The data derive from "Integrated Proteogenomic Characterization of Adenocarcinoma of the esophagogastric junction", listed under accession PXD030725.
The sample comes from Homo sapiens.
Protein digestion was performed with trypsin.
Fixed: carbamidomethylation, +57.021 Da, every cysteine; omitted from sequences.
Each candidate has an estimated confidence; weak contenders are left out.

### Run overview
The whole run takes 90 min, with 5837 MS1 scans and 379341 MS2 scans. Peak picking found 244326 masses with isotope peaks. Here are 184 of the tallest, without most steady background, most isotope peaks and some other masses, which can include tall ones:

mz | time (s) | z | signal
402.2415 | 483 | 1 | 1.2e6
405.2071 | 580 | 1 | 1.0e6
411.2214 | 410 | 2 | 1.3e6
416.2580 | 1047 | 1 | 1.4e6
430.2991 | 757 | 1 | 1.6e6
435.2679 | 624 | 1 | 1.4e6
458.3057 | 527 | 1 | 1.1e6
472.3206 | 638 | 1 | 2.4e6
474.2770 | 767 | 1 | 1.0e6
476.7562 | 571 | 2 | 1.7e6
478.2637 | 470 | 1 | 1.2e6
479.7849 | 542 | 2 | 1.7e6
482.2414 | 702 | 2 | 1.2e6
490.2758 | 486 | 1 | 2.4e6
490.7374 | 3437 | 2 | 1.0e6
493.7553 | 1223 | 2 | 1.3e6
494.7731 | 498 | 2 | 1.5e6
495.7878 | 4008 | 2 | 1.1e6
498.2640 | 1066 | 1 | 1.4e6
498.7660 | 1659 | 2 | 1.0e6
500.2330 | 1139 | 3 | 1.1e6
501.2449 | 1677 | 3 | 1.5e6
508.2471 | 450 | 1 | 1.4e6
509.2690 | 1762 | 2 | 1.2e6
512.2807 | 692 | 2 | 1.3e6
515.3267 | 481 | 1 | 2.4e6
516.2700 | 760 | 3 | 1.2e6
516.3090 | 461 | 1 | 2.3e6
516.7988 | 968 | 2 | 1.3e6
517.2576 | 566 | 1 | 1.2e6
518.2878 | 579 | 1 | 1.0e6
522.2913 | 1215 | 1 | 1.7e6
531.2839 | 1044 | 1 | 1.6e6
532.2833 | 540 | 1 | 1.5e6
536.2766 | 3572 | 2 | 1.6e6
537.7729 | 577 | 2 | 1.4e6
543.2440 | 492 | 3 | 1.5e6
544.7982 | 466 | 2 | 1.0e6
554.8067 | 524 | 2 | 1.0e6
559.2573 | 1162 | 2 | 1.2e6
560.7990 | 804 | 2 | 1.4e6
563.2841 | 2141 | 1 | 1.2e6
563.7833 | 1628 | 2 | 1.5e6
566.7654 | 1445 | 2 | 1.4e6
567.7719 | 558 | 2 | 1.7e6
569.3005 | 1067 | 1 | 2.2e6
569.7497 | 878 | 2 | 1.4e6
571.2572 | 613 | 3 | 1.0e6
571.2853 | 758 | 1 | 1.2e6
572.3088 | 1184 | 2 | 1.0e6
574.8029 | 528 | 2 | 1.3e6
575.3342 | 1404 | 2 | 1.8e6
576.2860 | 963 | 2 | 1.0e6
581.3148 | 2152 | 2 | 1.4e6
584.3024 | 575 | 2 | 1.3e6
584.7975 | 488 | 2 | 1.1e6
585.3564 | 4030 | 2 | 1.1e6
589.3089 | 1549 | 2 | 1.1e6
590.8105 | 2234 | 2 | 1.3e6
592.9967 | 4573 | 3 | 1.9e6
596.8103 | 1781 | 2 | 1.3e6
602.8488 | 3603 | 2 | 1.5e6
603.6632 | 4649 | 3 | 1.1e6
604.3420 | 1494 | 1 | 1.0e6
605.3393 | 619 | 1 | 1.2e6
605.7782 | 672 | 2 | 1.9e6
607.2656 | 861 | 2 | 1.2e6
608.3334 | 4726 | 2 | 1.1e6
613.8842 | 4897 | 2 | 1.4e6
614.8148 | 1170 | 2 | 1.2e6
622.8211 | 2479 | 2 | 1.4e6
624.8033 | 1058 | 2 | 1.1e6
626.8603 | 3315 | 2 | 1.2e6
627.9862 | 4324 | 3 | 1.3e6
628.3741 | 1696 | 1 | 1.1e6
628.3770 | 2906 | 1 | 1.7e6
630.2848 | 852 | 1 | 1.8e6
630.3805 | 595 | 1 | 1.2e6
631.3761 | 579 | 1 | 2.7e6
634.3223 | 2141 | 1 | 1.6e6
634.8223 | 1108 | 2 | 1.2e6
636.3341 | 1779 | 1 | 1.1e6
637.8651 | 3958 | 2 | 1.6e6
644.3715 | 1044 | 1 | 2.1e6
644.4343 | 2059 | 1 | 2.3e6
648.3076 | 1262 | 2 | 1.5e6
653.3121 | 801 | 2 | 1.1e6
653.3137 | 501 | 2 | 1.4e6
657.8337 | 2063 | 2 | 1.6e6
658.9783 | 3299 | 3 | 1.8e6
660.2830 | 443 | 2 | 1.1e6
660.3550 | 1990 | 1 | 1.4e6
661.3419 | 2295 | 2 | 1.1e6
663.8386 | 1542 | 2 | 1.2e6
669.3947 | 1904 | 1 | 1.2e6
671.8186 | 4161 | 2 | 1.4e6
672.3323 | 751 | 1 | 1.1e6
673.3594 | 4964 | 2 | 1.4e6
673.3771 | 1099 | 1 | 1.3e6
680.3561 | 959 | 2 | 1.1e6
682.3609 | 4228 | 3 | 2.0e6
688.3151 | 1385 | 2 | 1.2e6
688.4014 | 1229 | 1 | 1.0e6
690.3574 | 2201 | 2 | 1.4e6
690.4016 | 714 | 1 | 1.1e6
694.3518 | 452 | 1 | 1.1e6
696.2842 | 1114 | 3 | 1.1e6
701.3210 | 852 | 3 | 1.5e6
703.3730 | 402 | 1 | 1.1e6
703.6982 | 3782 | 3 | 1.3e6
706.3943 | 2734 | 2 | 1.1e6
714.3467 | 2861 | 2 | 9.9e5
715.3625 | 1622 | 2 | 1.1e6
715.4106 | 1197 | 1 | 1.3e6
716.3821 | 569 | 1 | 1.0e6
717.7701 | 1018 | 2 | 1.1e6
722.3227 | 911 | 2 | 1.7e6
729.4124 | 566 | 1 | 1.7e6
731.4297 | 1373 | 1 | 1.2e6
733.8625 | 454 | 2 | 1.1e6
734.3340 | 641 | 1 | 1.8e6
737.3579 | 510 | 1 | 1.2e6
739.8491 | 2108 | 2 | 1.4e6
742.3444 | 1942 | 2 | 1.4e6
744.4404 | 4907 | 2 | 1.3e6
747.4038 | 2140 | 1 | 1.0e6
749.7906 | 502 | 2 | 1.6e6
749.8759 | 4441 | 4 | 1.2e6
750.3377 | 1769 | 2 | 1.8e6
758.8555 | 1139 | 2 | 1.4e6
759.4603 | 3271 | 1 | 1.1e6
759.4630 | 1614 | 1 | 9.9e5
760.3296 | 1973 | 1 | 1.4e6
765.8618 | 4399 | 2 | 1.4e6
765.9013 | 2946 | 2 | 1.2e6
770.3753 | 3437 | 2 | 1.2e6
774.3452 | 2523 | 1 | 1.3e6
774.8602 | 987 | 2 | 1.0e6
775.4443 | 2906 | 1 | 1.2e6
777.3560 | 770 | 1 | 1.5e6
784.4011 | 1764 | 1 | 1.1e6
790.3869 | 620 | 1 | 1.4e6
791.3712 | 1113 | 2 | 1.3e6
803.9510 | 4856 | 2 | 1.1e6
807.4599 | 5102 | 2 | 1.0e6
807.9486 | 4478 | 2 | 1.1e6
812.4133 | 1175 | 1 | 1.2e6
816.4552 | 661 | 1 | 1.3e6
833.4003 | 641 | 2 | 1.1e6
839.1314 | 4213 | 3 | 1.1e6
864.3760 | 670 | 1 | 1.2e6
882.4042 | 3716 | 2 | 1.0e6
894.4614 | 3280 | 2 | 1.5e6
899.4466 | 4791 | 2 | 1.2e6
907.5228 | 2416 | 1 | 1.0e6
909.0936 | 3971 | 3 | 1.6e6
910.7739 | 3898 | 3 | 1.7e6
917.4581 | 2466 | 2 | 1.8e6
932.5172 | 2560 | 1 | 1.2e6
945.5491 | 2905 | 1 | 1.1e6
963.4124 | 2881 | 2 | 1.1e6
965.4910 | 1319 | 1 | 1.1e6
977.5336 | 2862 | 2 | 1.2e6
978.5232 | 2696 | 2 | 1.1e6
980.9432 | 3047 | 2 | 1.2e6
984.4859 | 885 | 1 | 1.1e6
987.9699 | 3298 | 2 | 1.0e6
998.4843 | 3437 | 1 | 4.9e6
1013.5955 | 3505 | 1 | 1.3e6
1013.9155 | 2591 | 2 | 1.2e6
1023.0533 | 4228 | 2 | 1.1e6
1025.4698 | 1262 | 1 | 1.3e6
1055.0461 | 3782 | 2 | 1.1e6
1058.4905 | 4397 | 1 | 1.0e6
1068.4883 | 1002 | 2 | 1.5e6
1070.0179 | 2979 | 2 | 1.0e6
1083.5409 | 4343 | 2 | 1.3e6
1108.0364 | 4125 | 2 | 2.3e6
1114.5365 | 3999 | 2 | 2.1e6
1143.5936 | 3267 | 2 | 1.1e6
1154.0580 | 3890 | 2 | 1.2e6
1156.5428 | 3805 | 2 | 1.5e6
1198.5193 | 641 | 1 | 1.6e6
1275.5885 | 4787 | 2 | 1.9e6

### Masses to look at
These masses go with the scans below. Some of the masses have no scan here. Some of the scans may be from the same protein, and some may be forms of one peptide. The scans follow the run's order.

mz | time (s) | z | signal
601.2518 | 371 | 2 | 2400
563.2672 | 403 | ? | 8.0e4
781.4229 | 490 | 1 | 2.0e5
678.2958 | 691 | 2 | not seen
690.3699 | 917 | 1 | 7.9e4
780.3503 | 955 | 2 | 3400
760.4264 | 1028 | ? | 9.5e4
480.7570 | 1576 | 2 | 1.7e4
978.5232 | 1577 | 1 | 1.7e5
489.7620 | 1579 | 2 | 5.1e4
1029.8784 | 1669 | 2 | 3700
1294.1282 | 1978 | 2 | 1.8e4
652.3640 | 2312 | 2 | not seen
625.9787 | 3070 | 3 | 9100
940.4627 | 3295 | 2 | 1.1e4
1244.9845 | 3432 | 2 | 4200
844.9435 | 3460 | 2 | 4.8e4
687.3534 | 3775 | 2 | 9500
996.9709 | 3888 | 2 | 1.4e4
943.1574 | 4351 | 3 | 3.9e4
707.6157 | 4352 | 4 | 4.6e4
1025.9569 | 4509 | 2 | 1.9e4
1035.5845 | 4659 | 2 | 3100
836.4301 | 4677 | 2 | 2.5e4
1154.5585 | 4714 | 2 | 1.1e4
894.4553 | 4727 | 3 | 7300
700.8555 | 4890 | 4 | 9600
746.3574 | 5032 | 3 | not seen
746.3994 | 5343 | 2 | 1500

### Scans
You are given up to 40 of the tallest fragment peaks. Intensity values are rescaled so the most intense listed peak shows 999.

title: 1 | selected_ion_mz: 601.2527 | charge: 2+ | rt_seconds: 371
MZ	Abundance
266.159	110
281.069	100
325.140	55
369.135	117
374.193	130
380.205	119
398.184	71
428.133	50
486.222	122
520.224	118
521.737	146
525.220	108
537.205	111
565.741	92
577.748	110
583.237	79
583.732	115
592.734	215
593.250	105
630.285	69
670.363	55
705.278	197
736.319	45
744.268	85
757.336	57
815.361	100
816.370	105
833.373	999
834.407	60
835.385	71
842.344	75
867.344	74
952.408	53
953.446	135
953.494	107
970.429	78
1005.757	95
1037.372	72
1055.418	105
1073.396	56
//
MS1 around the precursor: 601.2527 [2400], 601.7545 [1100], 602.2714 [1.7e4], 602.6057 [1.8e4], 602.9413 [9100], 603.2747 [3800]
Labelled peaks:
y6: 736.319
y7 +P: 833.373
y8 +H: 970.429
y9(2+) +C: 565.741
b3 +ACH: 369.135
b6 +PYD: 744.268
b9 +SSH: 1055.418
y2-H2O: 266.159
y7-H2O: 815.361
y8-H2O: 952.408
b9-H2O: 1037.372
prec-NH3(2+): 592.734
y7-H2O isotope: 816.370
Suggested sequence: ACHPYDSSHK
How sure: confident
Source protein: NFX1-type zinc finger-containing protein 1 (ZNFX1, Q9P2E3)

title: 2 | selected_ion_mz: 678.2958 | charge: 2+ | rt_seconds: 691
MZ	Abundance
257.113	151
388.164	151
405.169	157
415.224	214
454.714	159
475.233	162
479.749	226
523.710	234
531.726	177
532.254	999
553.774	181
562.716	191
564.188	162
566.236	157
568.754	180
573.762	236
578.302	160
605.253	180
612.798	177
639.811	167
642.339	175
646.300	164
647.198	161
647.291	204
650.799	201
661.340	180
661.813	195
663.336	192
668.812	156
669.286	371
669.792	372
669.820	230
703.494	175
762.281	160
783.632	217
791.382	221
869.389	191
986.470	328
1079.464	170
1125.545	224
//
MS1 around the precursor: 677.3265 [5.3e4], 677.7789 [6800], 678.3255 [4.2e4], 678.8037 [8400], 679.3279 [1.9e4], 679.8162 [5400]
Labelled peaks:
y4: 532.254
y6 +MK: 791.382
y8 +QC: 1079.464
b9(2+): 605.253
y8-NH3(2+): 531.726
prec-H2O(2+): 669.286
prec-NH3(2+): 669.792
Suggested sequence: EFQCMKPCQK
How sure: probable
Source protein: NFX1-type zinc finger-containing protein 1 (ZNFX1, Q9P2E3)

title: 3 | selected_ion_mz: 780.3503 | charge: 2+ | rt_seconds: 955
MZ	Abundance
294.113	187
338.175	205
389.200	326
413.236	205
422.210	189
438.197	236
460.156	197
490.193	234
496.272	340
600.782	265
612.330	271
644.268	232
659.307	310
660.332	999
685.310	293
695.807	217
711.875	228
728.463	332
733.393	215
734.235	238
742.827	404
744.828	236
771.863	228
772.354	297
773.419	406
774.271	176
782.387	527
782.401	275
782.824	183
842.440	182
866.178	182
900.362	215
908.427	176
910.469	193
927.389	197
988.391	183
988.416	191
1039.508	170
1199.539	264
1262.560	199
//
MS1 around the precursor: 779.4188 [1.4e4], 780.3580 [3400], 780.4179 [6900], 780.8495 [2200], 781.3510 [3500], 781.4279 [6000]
Labelled peaks:
y7: 660.332
y8 +L: 773.419
y9 +H: 910.469
y11 +EC: 1199.539
b4: 490.193
b7 +CHL: 900.362
Suggested sequence: SCIECHLSAAGQAR
How sure: probable
Source protein: Integrin beta-6 (ITGB6, P18564)

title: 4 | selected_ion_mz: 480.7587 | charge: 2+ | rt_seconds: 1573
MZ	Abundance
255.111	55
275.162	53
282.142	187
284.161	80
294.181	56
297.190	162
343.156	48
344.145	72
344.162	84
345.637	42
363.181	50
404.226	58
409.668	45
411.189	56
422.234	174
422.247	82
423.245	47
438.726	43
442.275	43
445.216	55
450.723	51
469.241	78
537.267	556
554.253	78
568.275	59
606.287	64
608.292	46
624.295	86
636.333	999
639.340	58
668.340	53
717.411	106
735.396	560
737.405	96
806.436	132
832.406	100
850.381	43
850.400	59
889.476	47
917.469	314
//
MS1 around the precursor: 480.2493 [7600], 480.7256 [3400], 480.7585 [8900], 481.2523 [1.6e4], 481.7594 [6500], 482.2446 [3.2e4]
Labelled peaks:
y2 +FK: 294.181
y4 +GA: 422.234
y5 +D: 537.267
y6 +V: 636.333
y7 +V: 735.396
y8 +A: 806.436
y9 +T(-18.01): 889.476
y4-H2O: 404.226
Suggested sequence: AT(-18.01)AVVDGAFK
How sure: probable
Source protein: Peroxiredoxin-2 (PRDX2, P32119)

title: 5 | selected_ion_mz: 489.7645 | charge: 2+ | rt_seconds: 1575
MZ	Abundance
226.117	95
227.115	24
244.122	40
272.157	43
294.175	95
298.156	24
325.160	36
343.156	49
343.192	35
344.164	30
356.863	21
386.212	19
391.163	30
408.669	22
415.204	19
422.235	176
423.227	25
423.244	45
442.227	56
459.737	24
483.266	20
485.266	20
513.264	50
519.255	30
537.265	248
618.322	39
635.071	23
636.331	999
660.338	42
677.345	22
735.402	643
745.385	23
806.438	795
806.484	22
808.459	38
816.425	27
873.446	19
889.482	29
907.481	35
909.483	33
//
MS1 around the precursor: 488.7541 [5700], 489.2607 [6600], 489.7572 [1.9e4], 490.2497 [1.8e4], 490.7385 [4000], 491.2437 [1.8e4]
Relative to scan 4, this peptide measures about 18.01 Da heavier. Recurring here: that scan's y2, y4, y5, y6, y7 and y8. Shifted by that mass: that scan's y9 to 907.481.
Labelled peaks:
y2 +FK: 294.175
y4 +GA: 422.235
y5 +D: 537.265
y6 +V: 636.331
y7 +V: 735.402
y8 +A: 806.438
y9 +T: 907.481
b4: 343.192
y5-H2O: 519.255
y6-H2O: 618.322
y9-H2O: 889.482
b3-H2O: 226.117
TAV internal: 272.157
VDGA internal: 343.156
Suggested sequence: ATAVVDGAFK
How sure: confident
Source protein: Peroxiredoxin-2 (PRDX2, P32119)

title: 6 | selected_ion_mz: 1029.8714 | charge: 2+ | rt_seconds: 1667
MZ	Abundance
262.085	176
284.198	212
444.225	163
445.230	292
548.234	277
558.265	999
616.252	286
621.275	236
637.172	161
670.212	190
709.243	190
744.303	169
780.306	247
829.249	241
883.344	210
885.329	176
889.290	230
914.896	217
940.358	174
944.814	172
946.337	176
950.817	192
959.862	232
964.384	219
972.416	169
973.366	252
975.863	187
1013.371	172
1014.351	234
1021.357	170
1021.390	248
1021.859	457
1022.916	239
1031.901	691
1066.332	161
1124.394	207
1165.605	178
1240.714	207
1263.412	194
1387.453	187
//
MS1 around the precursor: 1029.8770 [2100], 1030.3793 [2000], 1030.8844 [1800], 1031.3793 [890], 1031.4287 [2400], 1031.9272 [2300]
Labelled peaks:
y6: 780.306
y7 +C: 940.358
y11: 1387.453
y16(2+): 944.814
b3 +GLL: 284.198
b4 +C: 444.225
b6 +GG: 558.265
prec-NH3(2+): 1021.357
Suggested sequence: GLLCGGNGDCDCGECVCR
How sure: probable
Source protein: Integrin beta-6 (ITGB6, P18564)

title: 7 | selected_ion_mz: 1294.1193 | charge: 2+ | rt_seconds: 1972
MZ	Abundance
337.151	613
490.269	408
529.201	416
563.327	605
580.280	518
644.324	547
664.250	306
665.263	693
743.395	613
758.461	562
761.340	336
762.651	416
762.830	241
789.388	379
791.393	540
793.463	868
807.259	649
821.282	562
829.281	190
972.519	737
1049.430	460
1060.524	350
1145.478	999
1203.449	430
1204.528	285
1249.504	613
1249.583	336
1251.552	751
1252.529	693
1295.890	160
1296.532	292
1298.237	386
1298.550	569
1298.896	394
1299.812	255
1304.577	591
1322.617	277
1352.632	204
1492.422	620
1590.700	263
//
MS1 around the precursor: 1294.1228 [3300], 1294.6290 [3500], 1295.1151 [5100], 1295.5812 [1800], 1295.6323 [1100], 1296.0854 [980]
Labelled peaks: no assignments
Suggested sequence: no confident match

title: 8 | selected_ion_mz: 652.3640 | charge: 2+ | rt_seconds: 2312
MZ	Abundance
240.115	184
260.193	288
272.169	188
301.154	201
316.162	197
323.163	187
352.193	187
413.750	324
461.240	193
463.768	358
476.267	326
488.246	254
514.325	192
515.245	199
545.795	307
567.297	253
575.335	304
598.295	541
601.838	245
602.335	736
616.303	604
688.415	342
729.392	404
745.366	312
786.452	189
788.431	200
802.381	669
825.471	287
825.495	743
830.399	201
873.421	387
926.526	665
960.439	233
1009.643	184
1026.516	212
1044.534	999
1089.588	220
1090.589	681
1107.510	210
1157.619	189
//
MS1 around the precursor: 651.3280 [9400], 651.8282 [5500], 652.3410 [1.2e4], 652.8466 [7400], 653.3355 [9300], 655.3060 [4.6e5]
Labelled peaks:
y2 +IK: 260.193
y4 +TD: 476.267
y5 +V: 575.335
y6 +I: 688.415
y7 +H: 825.471
y8 +T: 926.526
y8(2+): 463.768
y9 +Y: 1089.588
y10(2+) +L: 601.838
b5: 616.303
b6 +I: 729.392
b9 +VTD: 1044.534
b10 +I: 1157.619
b4-H2O: 461.240
b5-H2O: 598.295
b9-H2O: 1026.516
THI internal: 352.193
Suggested sequence: TLYTHIVTDIK
How sure: confident
Source protein: Protein SDA1 homolog (SDAD1, Q9NVU7)

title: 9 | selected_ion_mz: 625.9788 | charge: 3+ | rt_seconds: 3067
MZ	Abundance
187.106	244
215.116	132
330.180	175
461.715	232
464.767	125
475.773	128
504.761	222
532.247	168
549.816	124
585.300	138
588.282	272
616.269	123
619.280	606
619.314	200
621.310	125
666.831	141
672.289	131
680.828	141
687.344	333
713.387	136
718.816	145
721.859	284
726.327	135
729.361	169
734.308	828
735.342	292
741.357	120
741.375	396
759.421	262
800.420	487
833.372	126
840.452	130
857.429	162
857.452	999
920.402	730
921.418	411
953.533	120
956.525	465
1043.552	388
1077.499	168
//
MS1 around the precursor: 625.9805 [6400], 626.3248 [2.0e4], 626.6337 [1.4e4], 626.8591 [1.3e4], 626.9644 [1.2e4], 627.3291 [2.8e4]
Labelled peaks:
y4: 532.247
y5 +S: 619.280
y6 +D: 734.308
y7 +V: 833.372
y8 +S: 920.402
b5: 588.282
b6 +V: 687.344
b7 +L: 800.420
b8 +G: 857.452
b9 +V: 956.525
b10 +S: 1043.552
VS internal: 187.106
Suggested sequence: KLGCEVLGVSVDSQFTH
How sure: confident
Source protein: Peroxiredoxin-2 (PRDX2, P32119)

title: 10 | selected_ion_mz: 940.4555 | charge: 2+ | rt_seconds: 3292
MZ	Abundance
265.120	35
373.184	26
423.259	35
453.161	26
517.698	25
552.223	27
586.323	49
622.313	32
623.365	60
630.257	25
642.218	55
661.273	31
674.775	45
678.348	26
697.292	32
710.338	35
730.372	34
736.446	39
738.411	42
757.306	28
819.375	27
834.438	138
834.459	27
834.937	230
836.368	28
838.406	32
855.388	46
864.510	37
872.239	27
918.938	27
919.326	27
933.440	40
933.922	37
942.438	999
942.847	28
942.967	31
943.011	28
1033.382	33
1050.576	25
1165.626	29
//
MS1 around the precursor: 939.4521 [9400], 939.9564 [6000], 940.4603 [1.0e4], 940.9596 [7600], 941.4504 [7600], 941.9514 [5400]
Labelled peaks:
y5: 623.365
y6 +L: 736.446
y7 +Q: 864.510
y8 +W: 1050.576
y9 +D: 1165.626
b5: 552.223
y13-H2O(2+): 838.406
b6-H2O: 697.292
Suggested sequence: GETYTYDWQLITHPR
How sure: probable
Source protein: Dyslexia-associated protein KIAA0319-like protein (KIAA0319L, Q8IZA0)

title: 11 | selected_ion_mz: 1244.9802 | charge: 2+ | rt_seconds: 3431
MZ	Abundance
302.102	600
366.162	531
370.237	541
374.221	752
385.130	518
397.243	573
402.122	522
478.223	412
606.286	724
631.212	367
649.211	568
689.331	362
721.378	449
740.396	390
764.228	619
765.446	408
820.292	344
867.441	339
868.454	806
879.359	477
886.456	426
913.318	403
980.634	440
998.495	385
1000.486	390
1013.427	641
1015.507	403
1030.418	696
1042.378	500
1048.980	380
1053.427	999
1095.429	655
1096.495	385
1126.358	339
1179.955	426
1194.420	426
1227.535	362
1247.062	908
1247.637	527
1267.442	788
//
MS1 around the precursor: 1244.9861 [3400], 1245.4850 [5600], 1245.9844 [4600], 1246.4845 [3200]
Labelled peaks:
y4: 478.223
y5 +Q: 606.286
y9: 1053.427
b3 +N(+0.98)AD: 302.102
b6 +MSE: 649.211
b7 +D: 764.228
y6-H2O: 689.331
Suggested sequence: N(+0.98)ADMSEDMQQDAVDCATQAMEK
How sure: possible
Source protein: Dynein light chain 2, cytoplasmic (DYNLL2, Q96FJ2), if the peptide is right

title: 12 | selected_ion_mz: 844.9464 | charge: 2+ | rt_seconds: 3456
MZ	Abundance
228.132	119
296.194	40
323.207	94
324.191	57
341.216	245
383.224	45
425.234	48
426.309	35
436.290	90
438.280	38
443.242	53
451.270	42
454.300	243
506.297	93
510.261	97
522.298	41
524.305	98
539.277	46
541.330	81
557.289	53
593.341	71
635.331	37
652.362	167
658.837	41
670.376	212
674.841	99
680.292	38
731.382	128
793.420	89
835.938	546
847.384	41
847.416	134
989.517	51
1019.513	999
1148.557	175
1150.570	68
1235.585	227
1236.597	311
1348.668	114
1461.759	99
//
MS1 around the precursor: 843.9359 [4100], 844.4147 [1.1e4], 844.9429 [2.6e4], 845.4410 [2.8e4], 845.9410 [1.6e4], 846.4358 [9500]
Labelled peaks:
y3 +LYR: 451.270
y4 +A: 522.298
y5 +A: 593.341
y7 +EA: 793.420
y9 +PE: 1019.513
y9(2+): 510.261
y10 +E: 1148.557
y11 +S: 1235.585
y12 +L: 1348.668
y12(2+): 674.841
y13 +L: 1461.759
y13(2+): 731.382
b2 +QV: 228.132
b3 +L: 341.216
b4 +L: 454.300
b5 +S: 541.330
b6 +E: 670.376
b3-H2O: 323.207
b3-NH3: 324.191
b4-H2O: 436.290
b5-NH3: 524.305
b6-H2O: 652.362
b11-NH3: 1150.570
a4: 426.309
prec-H2O(2+): 835.938
y11 isotope: 1236.597
Suggested sequence: QVLLSEPEEAAALYR
How sure: confident
Source protein: Acylamino-acid-releasing enzyme (APEH, P13798)

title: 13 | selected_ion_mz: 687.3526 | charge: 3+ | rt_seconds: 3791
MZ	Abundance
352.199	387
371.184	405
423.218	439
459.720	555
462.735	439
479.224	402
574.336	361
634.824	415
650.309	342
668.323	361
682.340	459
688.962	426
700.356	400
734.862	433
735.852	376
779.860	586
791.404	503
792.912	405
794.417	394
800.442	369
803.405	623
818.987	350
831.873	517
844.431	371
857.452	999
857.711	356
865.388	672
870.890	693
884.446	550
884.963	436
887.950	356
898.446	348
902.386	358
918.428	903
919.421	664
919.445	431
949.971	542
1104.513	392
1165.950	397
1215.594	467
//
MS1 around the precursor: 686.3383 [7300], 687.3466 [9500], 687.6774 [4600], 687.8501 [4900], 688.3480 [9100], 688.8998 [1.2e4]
Relative to scan 9, this peptide measures about 184.12 Da heavier. Shared peaks include that scan's b8. Moved by the same mass: scan 9's y5 to 803.405 (y7 here), y6 to 918.428 (y8 here), y8 to 1104.513 (y10 here).
Labelled peaks:
y7: 803.405
y8 +D: 918.428
y8(2+): 459.720
y10 +SV: 1104.513
b7: 800.442
b8 +G: 857.452
THL internal: 352.199
Suggested sequence: KLGCEVLGVSVDSQFTHLA
How sure: likely
Source protein: Peroxiredoxin-2 (PRDX2, P32119), if the peptide is right

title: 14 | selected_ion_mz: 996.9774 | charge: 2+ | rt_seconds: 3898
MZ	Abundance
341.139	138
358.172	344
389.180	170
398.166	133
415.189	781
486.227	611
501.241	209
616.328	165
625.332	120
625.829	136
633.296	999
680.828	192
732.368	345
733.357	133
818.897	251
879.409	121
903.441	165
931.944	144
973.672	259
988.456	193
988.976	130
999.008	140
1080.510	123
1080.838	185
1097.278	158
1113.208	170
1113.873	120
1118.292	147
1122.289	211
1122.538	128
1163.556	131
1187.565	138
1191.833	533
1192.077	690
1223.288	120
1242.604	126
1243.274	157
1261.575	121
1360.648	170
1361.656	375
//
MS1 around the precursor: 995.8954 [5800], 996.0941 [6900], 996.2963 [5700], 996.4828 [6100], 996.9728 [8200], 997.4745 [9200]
Labelled peaks:
y4: 358.172
y5 +G: 415.189
y6 +A: 486.227
y7 +F: 633.296
y8 +V: 732.368
b7: 903.441
b11: 1261.575
b12 +V: 1360.648
b12(2+): 680.828
y5-NH3: 398.166
prec-NH3(2+): 988.456
Suggested sequence: QYLVFHDGDSVVFAGPAGN
How sure: probable
Source protein: Acylamino-acid-releasing enzyme (APEH, P13798)

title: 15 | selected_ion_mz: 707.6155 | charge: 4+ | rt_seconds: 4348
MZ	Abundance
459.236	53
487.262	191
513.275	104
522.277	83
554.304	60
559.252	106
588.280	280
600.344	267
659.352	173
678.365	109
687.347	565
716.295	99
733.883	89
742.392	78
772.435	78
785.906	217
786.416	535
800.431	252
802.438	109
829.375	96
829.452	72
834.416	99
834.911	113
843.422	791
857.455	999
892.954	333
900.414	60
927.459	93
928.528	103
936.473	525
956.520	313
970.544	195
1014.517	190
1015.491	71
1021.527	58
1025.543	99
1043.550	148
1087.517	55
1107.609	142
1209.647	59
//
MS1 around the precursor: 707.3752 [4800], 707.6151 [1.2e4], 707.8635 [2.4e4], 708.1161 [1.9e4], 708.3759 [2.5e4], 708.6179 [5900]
Compared with scan 9, this peptide measures about 951.52 Da heavier. Recurring here: that scan's b5, b6, b7, b8, b9 and b10.
Labelled peaks:
y4: 487.262
y5 +I: 600.344
y6 +W: 786.416
y8 +LA: 970.544
y9 +H: 1107.609
y9(2+): 554.304
y11(2+) +FT: 678.365
y12(2+) +Q: 742.392
y13(2+) +S: 785.906
y14(2+) +D: 843.422
y15(2+) +V: 892.954
y16(2+) +S: 936.473
y18(2+) +GV: 1014.517
b4: 459.236
b5 +E: 588.280
b6 +V: 687.347
b7 +L: 800.431
b8 +G: 857.455
b9 +V: 956.520
b10 +S: 1043.550
b10(2+): 522.277
b19(2+): 1021.527
y12-NH3(2+): 733.883
y14-H2O(2+): 834.416
y14-NH3(2+): 834.911
y16-H2O(2+): 927.459
b10-H2O: 1025.543
b10-H2O(2+): 513.275
a6: 659.352
a7: 772.435
a8: 829.452
a9: 928.528
Suggested sequence: KLGCEVLGVSVDSQFTHLAWINTPR
How sure: confident
Source protein: Peroxiredoxin-2 (PRDX2, P32119)

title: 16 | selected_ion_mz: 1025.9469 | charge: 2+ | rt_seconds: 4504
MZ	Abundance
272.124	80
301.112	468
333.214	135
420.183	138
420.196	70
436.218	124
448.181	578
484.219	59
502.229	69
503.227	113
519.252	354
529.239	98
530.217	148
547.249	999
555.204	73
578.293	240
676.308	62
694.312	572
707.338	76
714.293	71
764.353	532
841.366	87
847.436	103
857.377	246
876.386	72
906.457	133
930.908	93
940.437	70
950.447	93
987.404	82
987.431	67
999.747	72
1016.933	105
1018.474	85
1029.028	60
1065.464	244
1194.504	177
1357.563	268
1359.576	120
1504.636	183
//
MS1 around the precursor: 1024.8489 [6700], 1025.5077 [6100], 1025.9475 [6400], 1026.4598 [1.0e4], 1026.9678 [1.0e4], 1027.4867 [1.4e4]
Labelled peaks:
y3 +VSK: 333.214
y5 +NM: 578.293
y6 +E: 707.338
y7 +G: 764.353
y8 +W: 950.447
y9 +D: 1065.464
y10 +E: 1194.504
y11 +Y: 1357.563
y12 +F: 1504.636
b3 +GDQ: 301.112
b4 +F: 448.181
b5 +V: 547.249
b6 +F: 694.312
b7 +Y: 857.377
y15-H2O(2+): 930.908
b5-H2O: 529.239
b5-NH3: 530.217
b6-H2O: 676.308
a4: 420.183
a5: 519.252
prec-H2O(2+): 1016.933
FYED internal: 555.204
Suggested sequence: GDQFVFYEDWGENMVSK
How sure: confident
Source protein: Acylamino-acid-releasing enzyme (APEH, P13798)

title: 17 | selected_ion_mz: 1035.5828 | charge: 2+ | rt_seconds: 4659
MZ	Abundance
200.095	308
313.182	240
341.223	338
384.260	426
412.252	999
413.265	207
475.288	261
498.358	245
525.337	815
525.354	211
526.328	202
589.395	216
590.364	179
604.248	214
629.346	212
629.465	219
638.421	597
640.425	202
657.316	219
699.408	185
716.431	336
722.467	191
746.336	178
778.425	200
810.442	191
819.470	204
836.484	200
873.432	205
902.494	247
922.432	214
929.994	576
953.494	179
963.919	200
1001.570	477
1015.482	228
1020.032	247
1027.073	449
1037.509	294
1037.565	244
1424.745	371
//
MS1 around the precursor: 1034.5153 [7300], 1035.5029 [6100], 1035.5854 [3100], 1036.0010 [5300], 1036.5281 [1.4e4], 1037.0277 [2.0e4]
Labelled peaks:
y4: 475.288
y6 +QI: 716.431
y7 +W: 902.494
y8 +V: 1001.570
b3 +IVQ: 341.223
b4 +A: 412.252
b5 +L: 525.337
b6 +L: 638.421
y6-NH3: 699.408
b8-NH3: 836.484
a4: 384.260
prec-NH3(2+): 1027.073
Suggested sequence: IVQALLTNESVWQISLQK
How sure: probable
Source protein: NFX1-type zinc finger-containing protein 1 (ZNFX1, Q9P2E3)

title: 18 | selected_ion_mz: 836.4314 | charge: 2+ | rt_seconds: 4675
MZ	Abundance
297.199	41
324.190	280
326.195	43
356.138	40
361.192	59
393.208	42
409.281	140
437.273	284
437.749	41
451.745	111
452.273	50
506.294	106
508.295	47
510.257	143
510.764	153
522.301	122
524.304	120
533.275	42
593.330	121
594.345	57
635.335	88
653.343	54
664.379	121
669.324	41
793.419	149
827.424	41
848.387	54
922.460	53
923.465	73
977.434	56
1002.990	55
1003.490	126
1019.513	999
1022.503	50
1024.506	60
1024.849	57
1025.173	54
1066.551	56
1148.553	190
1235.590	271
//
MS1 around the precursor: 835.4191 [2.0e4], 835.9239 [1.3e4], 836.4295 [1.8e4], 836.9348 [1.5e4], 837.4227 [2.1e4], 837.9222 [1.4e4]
Compared with scan 12, the neutral mass is about 17.03 Da lighter. The peaks in common include that scan's y4, y5, y7, y9, y9(2+), y10 and y11. Moved by the same mass: scan 12's b3 to 324.190, b4 to 437.273, b5 to 524.304, b6 to 653.343.
Labelled peaks:
y4: 522.301
y5 +A: 593.330
y6 +A: 664.379
y7 +E: 793.419
y8 +E: 922.460
y9 +P: 1019.513
y9(2+): 510.257
y10 +E: 1148.553
y11 +S: 1235.590
b3 +(-17.03)-QVL: 324.190
b4 +L: 437.273
b5 +S: 524.304
b6 +E: 653.343
b5-H2O: 506.294
b6-H2O: 635.335
a4: 409.281
prec-H2O(2+): 827.424
y9(2+) isotope: 510.764
Suggested sequence: (-17.03)-QVLLSEPEEAAALYR
How sure: confident
Source protein: Acylamino-acid-releasing enzyme (APEH, P13798)

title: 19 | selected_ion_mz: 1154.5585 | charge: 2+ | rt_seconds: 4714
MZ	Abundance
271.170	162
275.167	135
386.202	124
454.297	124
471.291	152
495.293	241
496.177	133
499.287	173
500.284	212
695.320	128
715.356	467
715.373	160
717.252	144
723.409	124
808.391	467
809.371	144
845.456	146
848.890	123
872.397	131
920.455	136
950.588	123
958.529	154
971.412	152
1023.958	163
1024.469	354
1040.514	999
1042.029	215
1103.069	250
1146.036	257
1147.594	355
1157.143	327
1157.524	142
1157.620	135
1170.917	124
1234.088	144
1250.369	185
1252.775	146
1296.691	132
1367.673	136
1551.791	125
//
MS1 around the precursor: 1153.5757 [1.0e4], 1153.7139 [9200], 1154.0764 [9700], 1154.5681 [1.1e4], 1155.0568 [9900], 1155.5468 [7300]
Labelled peaks:
y8: 920.455
b4: 386.202
b5 +I: 499.287
b7 +DT: 715.356
a5: 471.291
prec-NH3(2+): 1146.036
Suggested sequence: ISANIDTPEGGFDAIMQAAVCK
How sure: possible
Source protein: Integrin beta-6 (ITGB6, P18564), if the peptide is right

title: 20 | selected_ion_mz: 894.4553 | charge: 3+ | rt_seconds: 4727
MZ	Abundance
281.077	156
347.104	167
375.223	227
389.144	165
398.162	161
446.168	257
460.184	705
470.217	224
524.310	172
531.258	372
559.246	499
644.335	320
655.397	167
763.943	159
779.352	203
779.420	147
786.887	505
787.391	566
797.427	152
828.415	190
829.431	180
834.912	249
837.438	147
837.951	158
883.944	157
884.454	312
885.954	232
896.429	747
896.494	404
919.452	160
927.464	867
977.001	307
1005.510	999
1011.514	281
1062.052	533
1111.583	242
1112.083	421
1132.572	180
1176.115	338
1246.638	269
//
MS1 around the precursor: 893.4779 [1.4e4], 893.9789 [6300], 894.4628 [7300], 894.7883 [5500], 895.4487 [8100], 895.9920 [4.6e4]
Labelled peaks:
y15(2+): 883.944
y16(2+) +S: 927.464
y17(2+) +V: 977.001
y18(2+) +G: 1005.510
y19(2+) +L: 1062.052
y20(2+) +V: 1111.583
y21(2+) +E: 1176.115
b4: 460.184
b5 +V: 559.246
b8 +LGV: 828.415
a5: 531.258
CEV internal: 389.144
GCEV internal: 446.168
y15(2+) isotope: 884.454
y20(2+) isotope: 1112.083
Suggested sequence: LGCEVLGVSVDSQFTHLAWINT(-18.01)PR
How sure: unlikely
Next best: LGCEVLGVSVDSQFT(-18.01)HLAWINTPR [unlikely]; LGCEVLGVSVD(-18.01)SQFTHLAWINTPR [unlikely]; LGCEVLGVSVDS(-18.01)QFTHLAWINTPR [unlikely]
The fragments leave the site open.
Source protein: Peroxiredoxin-2 (PRDX2, P32119), if the peptide is right

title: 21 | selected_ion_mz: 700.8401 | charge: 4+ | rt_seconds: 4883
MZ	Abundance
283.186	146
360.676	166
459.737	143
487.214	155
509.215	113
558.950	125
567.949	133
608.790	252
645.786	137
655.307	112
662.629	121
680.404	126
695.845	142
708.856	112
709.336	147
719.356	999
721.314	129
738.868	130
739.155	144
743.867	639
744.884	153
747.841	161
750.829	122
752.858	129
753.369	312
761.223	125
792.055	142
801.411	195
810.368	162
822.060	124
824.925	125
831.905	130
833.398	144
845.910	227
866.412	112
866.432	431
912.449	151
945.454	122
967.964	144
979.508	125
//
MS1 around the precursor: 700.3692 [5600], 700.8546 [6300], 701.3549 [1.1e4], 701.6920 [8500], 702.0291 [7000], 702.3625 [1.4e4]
Labelled peaks:
y6: 719.356
y7 +F: 866.432
y8 +L: 979.508
y21(3+): 792.055
b9: 912.449
b15(2+): 752.858
b16(2+) +W: 845.910
b18(2+) +ML: 967.964
b15-H2O(2+): 743.867
Suggested sequence: VVMPHGGPHSSFVTAWMLFPAMLCK
How sure: probable
Source protein: Acylamino-acid-releasing enzyme (APEH, P13798)

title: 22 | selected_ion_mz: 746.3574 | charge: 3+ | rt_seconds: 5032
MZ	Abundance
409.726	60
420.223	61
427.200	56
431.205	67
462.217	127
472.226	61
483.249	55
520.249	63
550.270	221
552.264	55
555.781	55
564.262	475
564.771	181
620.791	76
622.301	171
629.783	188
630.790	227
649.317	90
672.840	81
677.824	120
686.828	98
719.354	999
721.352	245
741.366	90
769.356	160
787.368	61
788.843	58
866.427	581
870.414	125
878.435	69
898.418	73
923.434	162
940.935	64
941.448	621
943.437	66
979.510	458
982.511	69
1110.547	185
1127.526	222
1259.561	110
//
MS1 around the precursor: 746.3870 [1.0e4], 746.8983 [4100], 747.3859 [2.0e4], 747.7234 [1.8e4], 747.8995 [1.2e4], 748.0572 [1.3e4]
Relative to scan 21, this peptide measures about 563.28 Da lighter. Recurring here: scan 21's y6, y7 and y8. Moved by the same mass, divided by the ion's charge: scan 21's b16(2+) to 564.262 (b11(2+) here).
Labelled peaks:
y3 +LCK: 420.223
y5 +AM: 622.301
y6 +P: 719.354
y7 +F: 866.427
y8 +L: 979.510
y9 +M: 1110.547
y9(2+): 555.781
b8: 769.356
b9 +T: 870.414
b10 +A: 941.448
b11 +W: 1127.526
b11(2+): 564.262
b12(2+) +M: 629.783
b10-H2O: 923.434
b10-H2O(2+): 462.217
b12-H2O(2+): 620.791
a8: 741.366
Suggested sequence: GGPHSSFVTAWMLFPAMLCK
How sure: probable
Source protein: Acylamino-acid-releasing enzyme (APEH, P13798)

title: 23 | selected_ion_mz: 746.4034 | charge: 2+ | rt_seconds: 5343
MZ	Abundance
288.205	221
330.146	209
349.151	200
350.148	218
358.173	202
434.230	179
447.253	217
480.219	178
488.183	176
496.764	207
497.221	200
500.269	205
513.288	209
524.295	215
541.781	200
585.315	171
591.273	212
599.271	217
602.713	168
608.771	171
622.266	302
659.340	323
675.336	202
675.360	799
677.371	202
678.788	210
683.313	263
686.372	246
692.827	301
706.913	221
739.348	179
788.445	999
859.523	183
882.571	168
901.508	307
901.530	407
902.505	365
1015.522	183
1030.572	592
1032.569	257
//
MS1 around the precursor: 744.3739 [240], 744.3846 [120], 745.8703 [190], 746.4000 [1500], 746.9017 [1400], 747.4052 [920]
Labelled peaks:
y2 +LR: 288.205
y5 +CQV: 675.360
y6 +I: 788.445
y7 +L: 901.530
y8 +E: 1030.572
b3 +SNF: 349.151
b5 +LE: 591.273
Suggested sequence: SNFLELICQVLR
How sure: confident
Source protein: NFX1-type zinc finger-containing protein 1 (ZNFX1, Q9P2E3)

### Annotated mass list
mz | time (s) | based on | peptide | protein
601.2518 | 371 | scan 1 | ACHPYDSSHK | ZNFX1
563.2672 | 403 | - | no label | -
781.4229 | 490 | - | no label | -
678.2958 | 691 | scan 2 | EFQCMKPCQK | ZNFX1
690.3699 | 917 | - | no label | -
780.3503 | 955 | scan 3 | SCIECHLSAAGQAR | ITGB6
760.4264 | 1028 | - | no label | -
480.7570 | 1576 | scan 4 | AT(-18.01)AVVDGAFK | PRDX2
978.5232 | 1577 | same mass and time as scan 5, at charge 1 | ATAVVDGAFK | PRDX2
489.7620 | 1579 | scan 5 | ATAVVDGAFK | PRDX2
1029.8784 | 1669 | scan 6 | GLLCGGNGDCDCGECVCR | ITGB6
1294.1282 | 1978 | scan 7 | no label | -
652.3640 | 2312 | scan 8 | TLYTHIVTDIK | SDAD1
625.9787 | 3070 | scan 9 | KLGCEVLGVSVDSQFTH | PRDX2
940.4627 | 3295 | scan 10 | GETYTYDWQLITHPR | KIAA0319L
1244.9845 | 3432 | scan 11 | N(+0.98)ADMSEDMQQDAVDCATQAMEK (uncertain) | DYNLL2, if the peptide is right
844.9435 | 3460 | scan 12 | QVLLSEPEEAAALYR | APEH
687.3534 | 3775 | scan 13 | KLGCEVLGVSVDSQFTHLA (uncertain) | PRDX2, if the peptide is right
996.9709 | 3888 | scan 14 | QYLVFHDGDSVVFAGPAGN | APEH
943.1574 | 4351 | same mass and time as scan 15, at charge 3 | KLGCEVLGVSVDSQFTHLAWINTPR | PRDX2
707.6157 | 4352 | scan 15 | KLGCEVLGVSVDSQFTHLAWINTPR | PRDX2
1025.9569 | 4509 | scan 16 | GDQFVFYEDWGENMVSK | APEH
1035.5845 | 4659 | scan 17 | IVQALLTNESVWQISLQK | ZNFX1
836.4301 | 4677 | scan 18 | (-17.03)-QVLLSEPEEAAALYR | APEH
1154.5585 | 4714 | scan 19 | ISANIDTPEGGFDAIMQAAVCK (uncertain) | ITGB6, if the peptide is right
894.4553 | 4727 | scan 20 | LGCEVLGVSVDSQFTHLAWINT(-18.01)PR (only a guess) | PRDX2, if the peptide is right
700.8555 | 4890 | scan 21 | VVMPHGGPHSSFVTAWMLFPAMLCK | APEH
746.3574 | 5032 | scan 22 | GGPHSSFVTAWMLFPAMLCK | APEH
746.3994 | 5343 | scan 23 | SNFLELICQVLR | ZNFX1

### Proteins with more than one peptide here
- Scans 1, 2, 17 and 23: 4 peptides of NFX1-type zinc finger-containing protein 1 (ZNFX1, Q9P2E3). These scans cover residues 181-192, 632-649 and 1305-1324 of its 1918 residues.
- Scans 3 and 6: 2 peptides of Integrin beta-6 (ITGB6, P18564). These scans cover residues 549-566 and 629-642 of its 788 residues. Scan 19 may belong here too.
- Scans 4, 5, 9 and 15: 3 peptides of Peroxiredoxin-2 (PRDX2, P32119). These scans cover residues 17-26 and 67-91 of its 198 residues. Scans 13 and 20 may belong here too.
- Scans 12, 14, 16, 18, 21 and 22: 5 peptides of Acylamino-acid-releasing enzyme (APEH, P13798). These scans cover residues 4-18, 66-84, 203-219 and 503-527 of its 732 residues.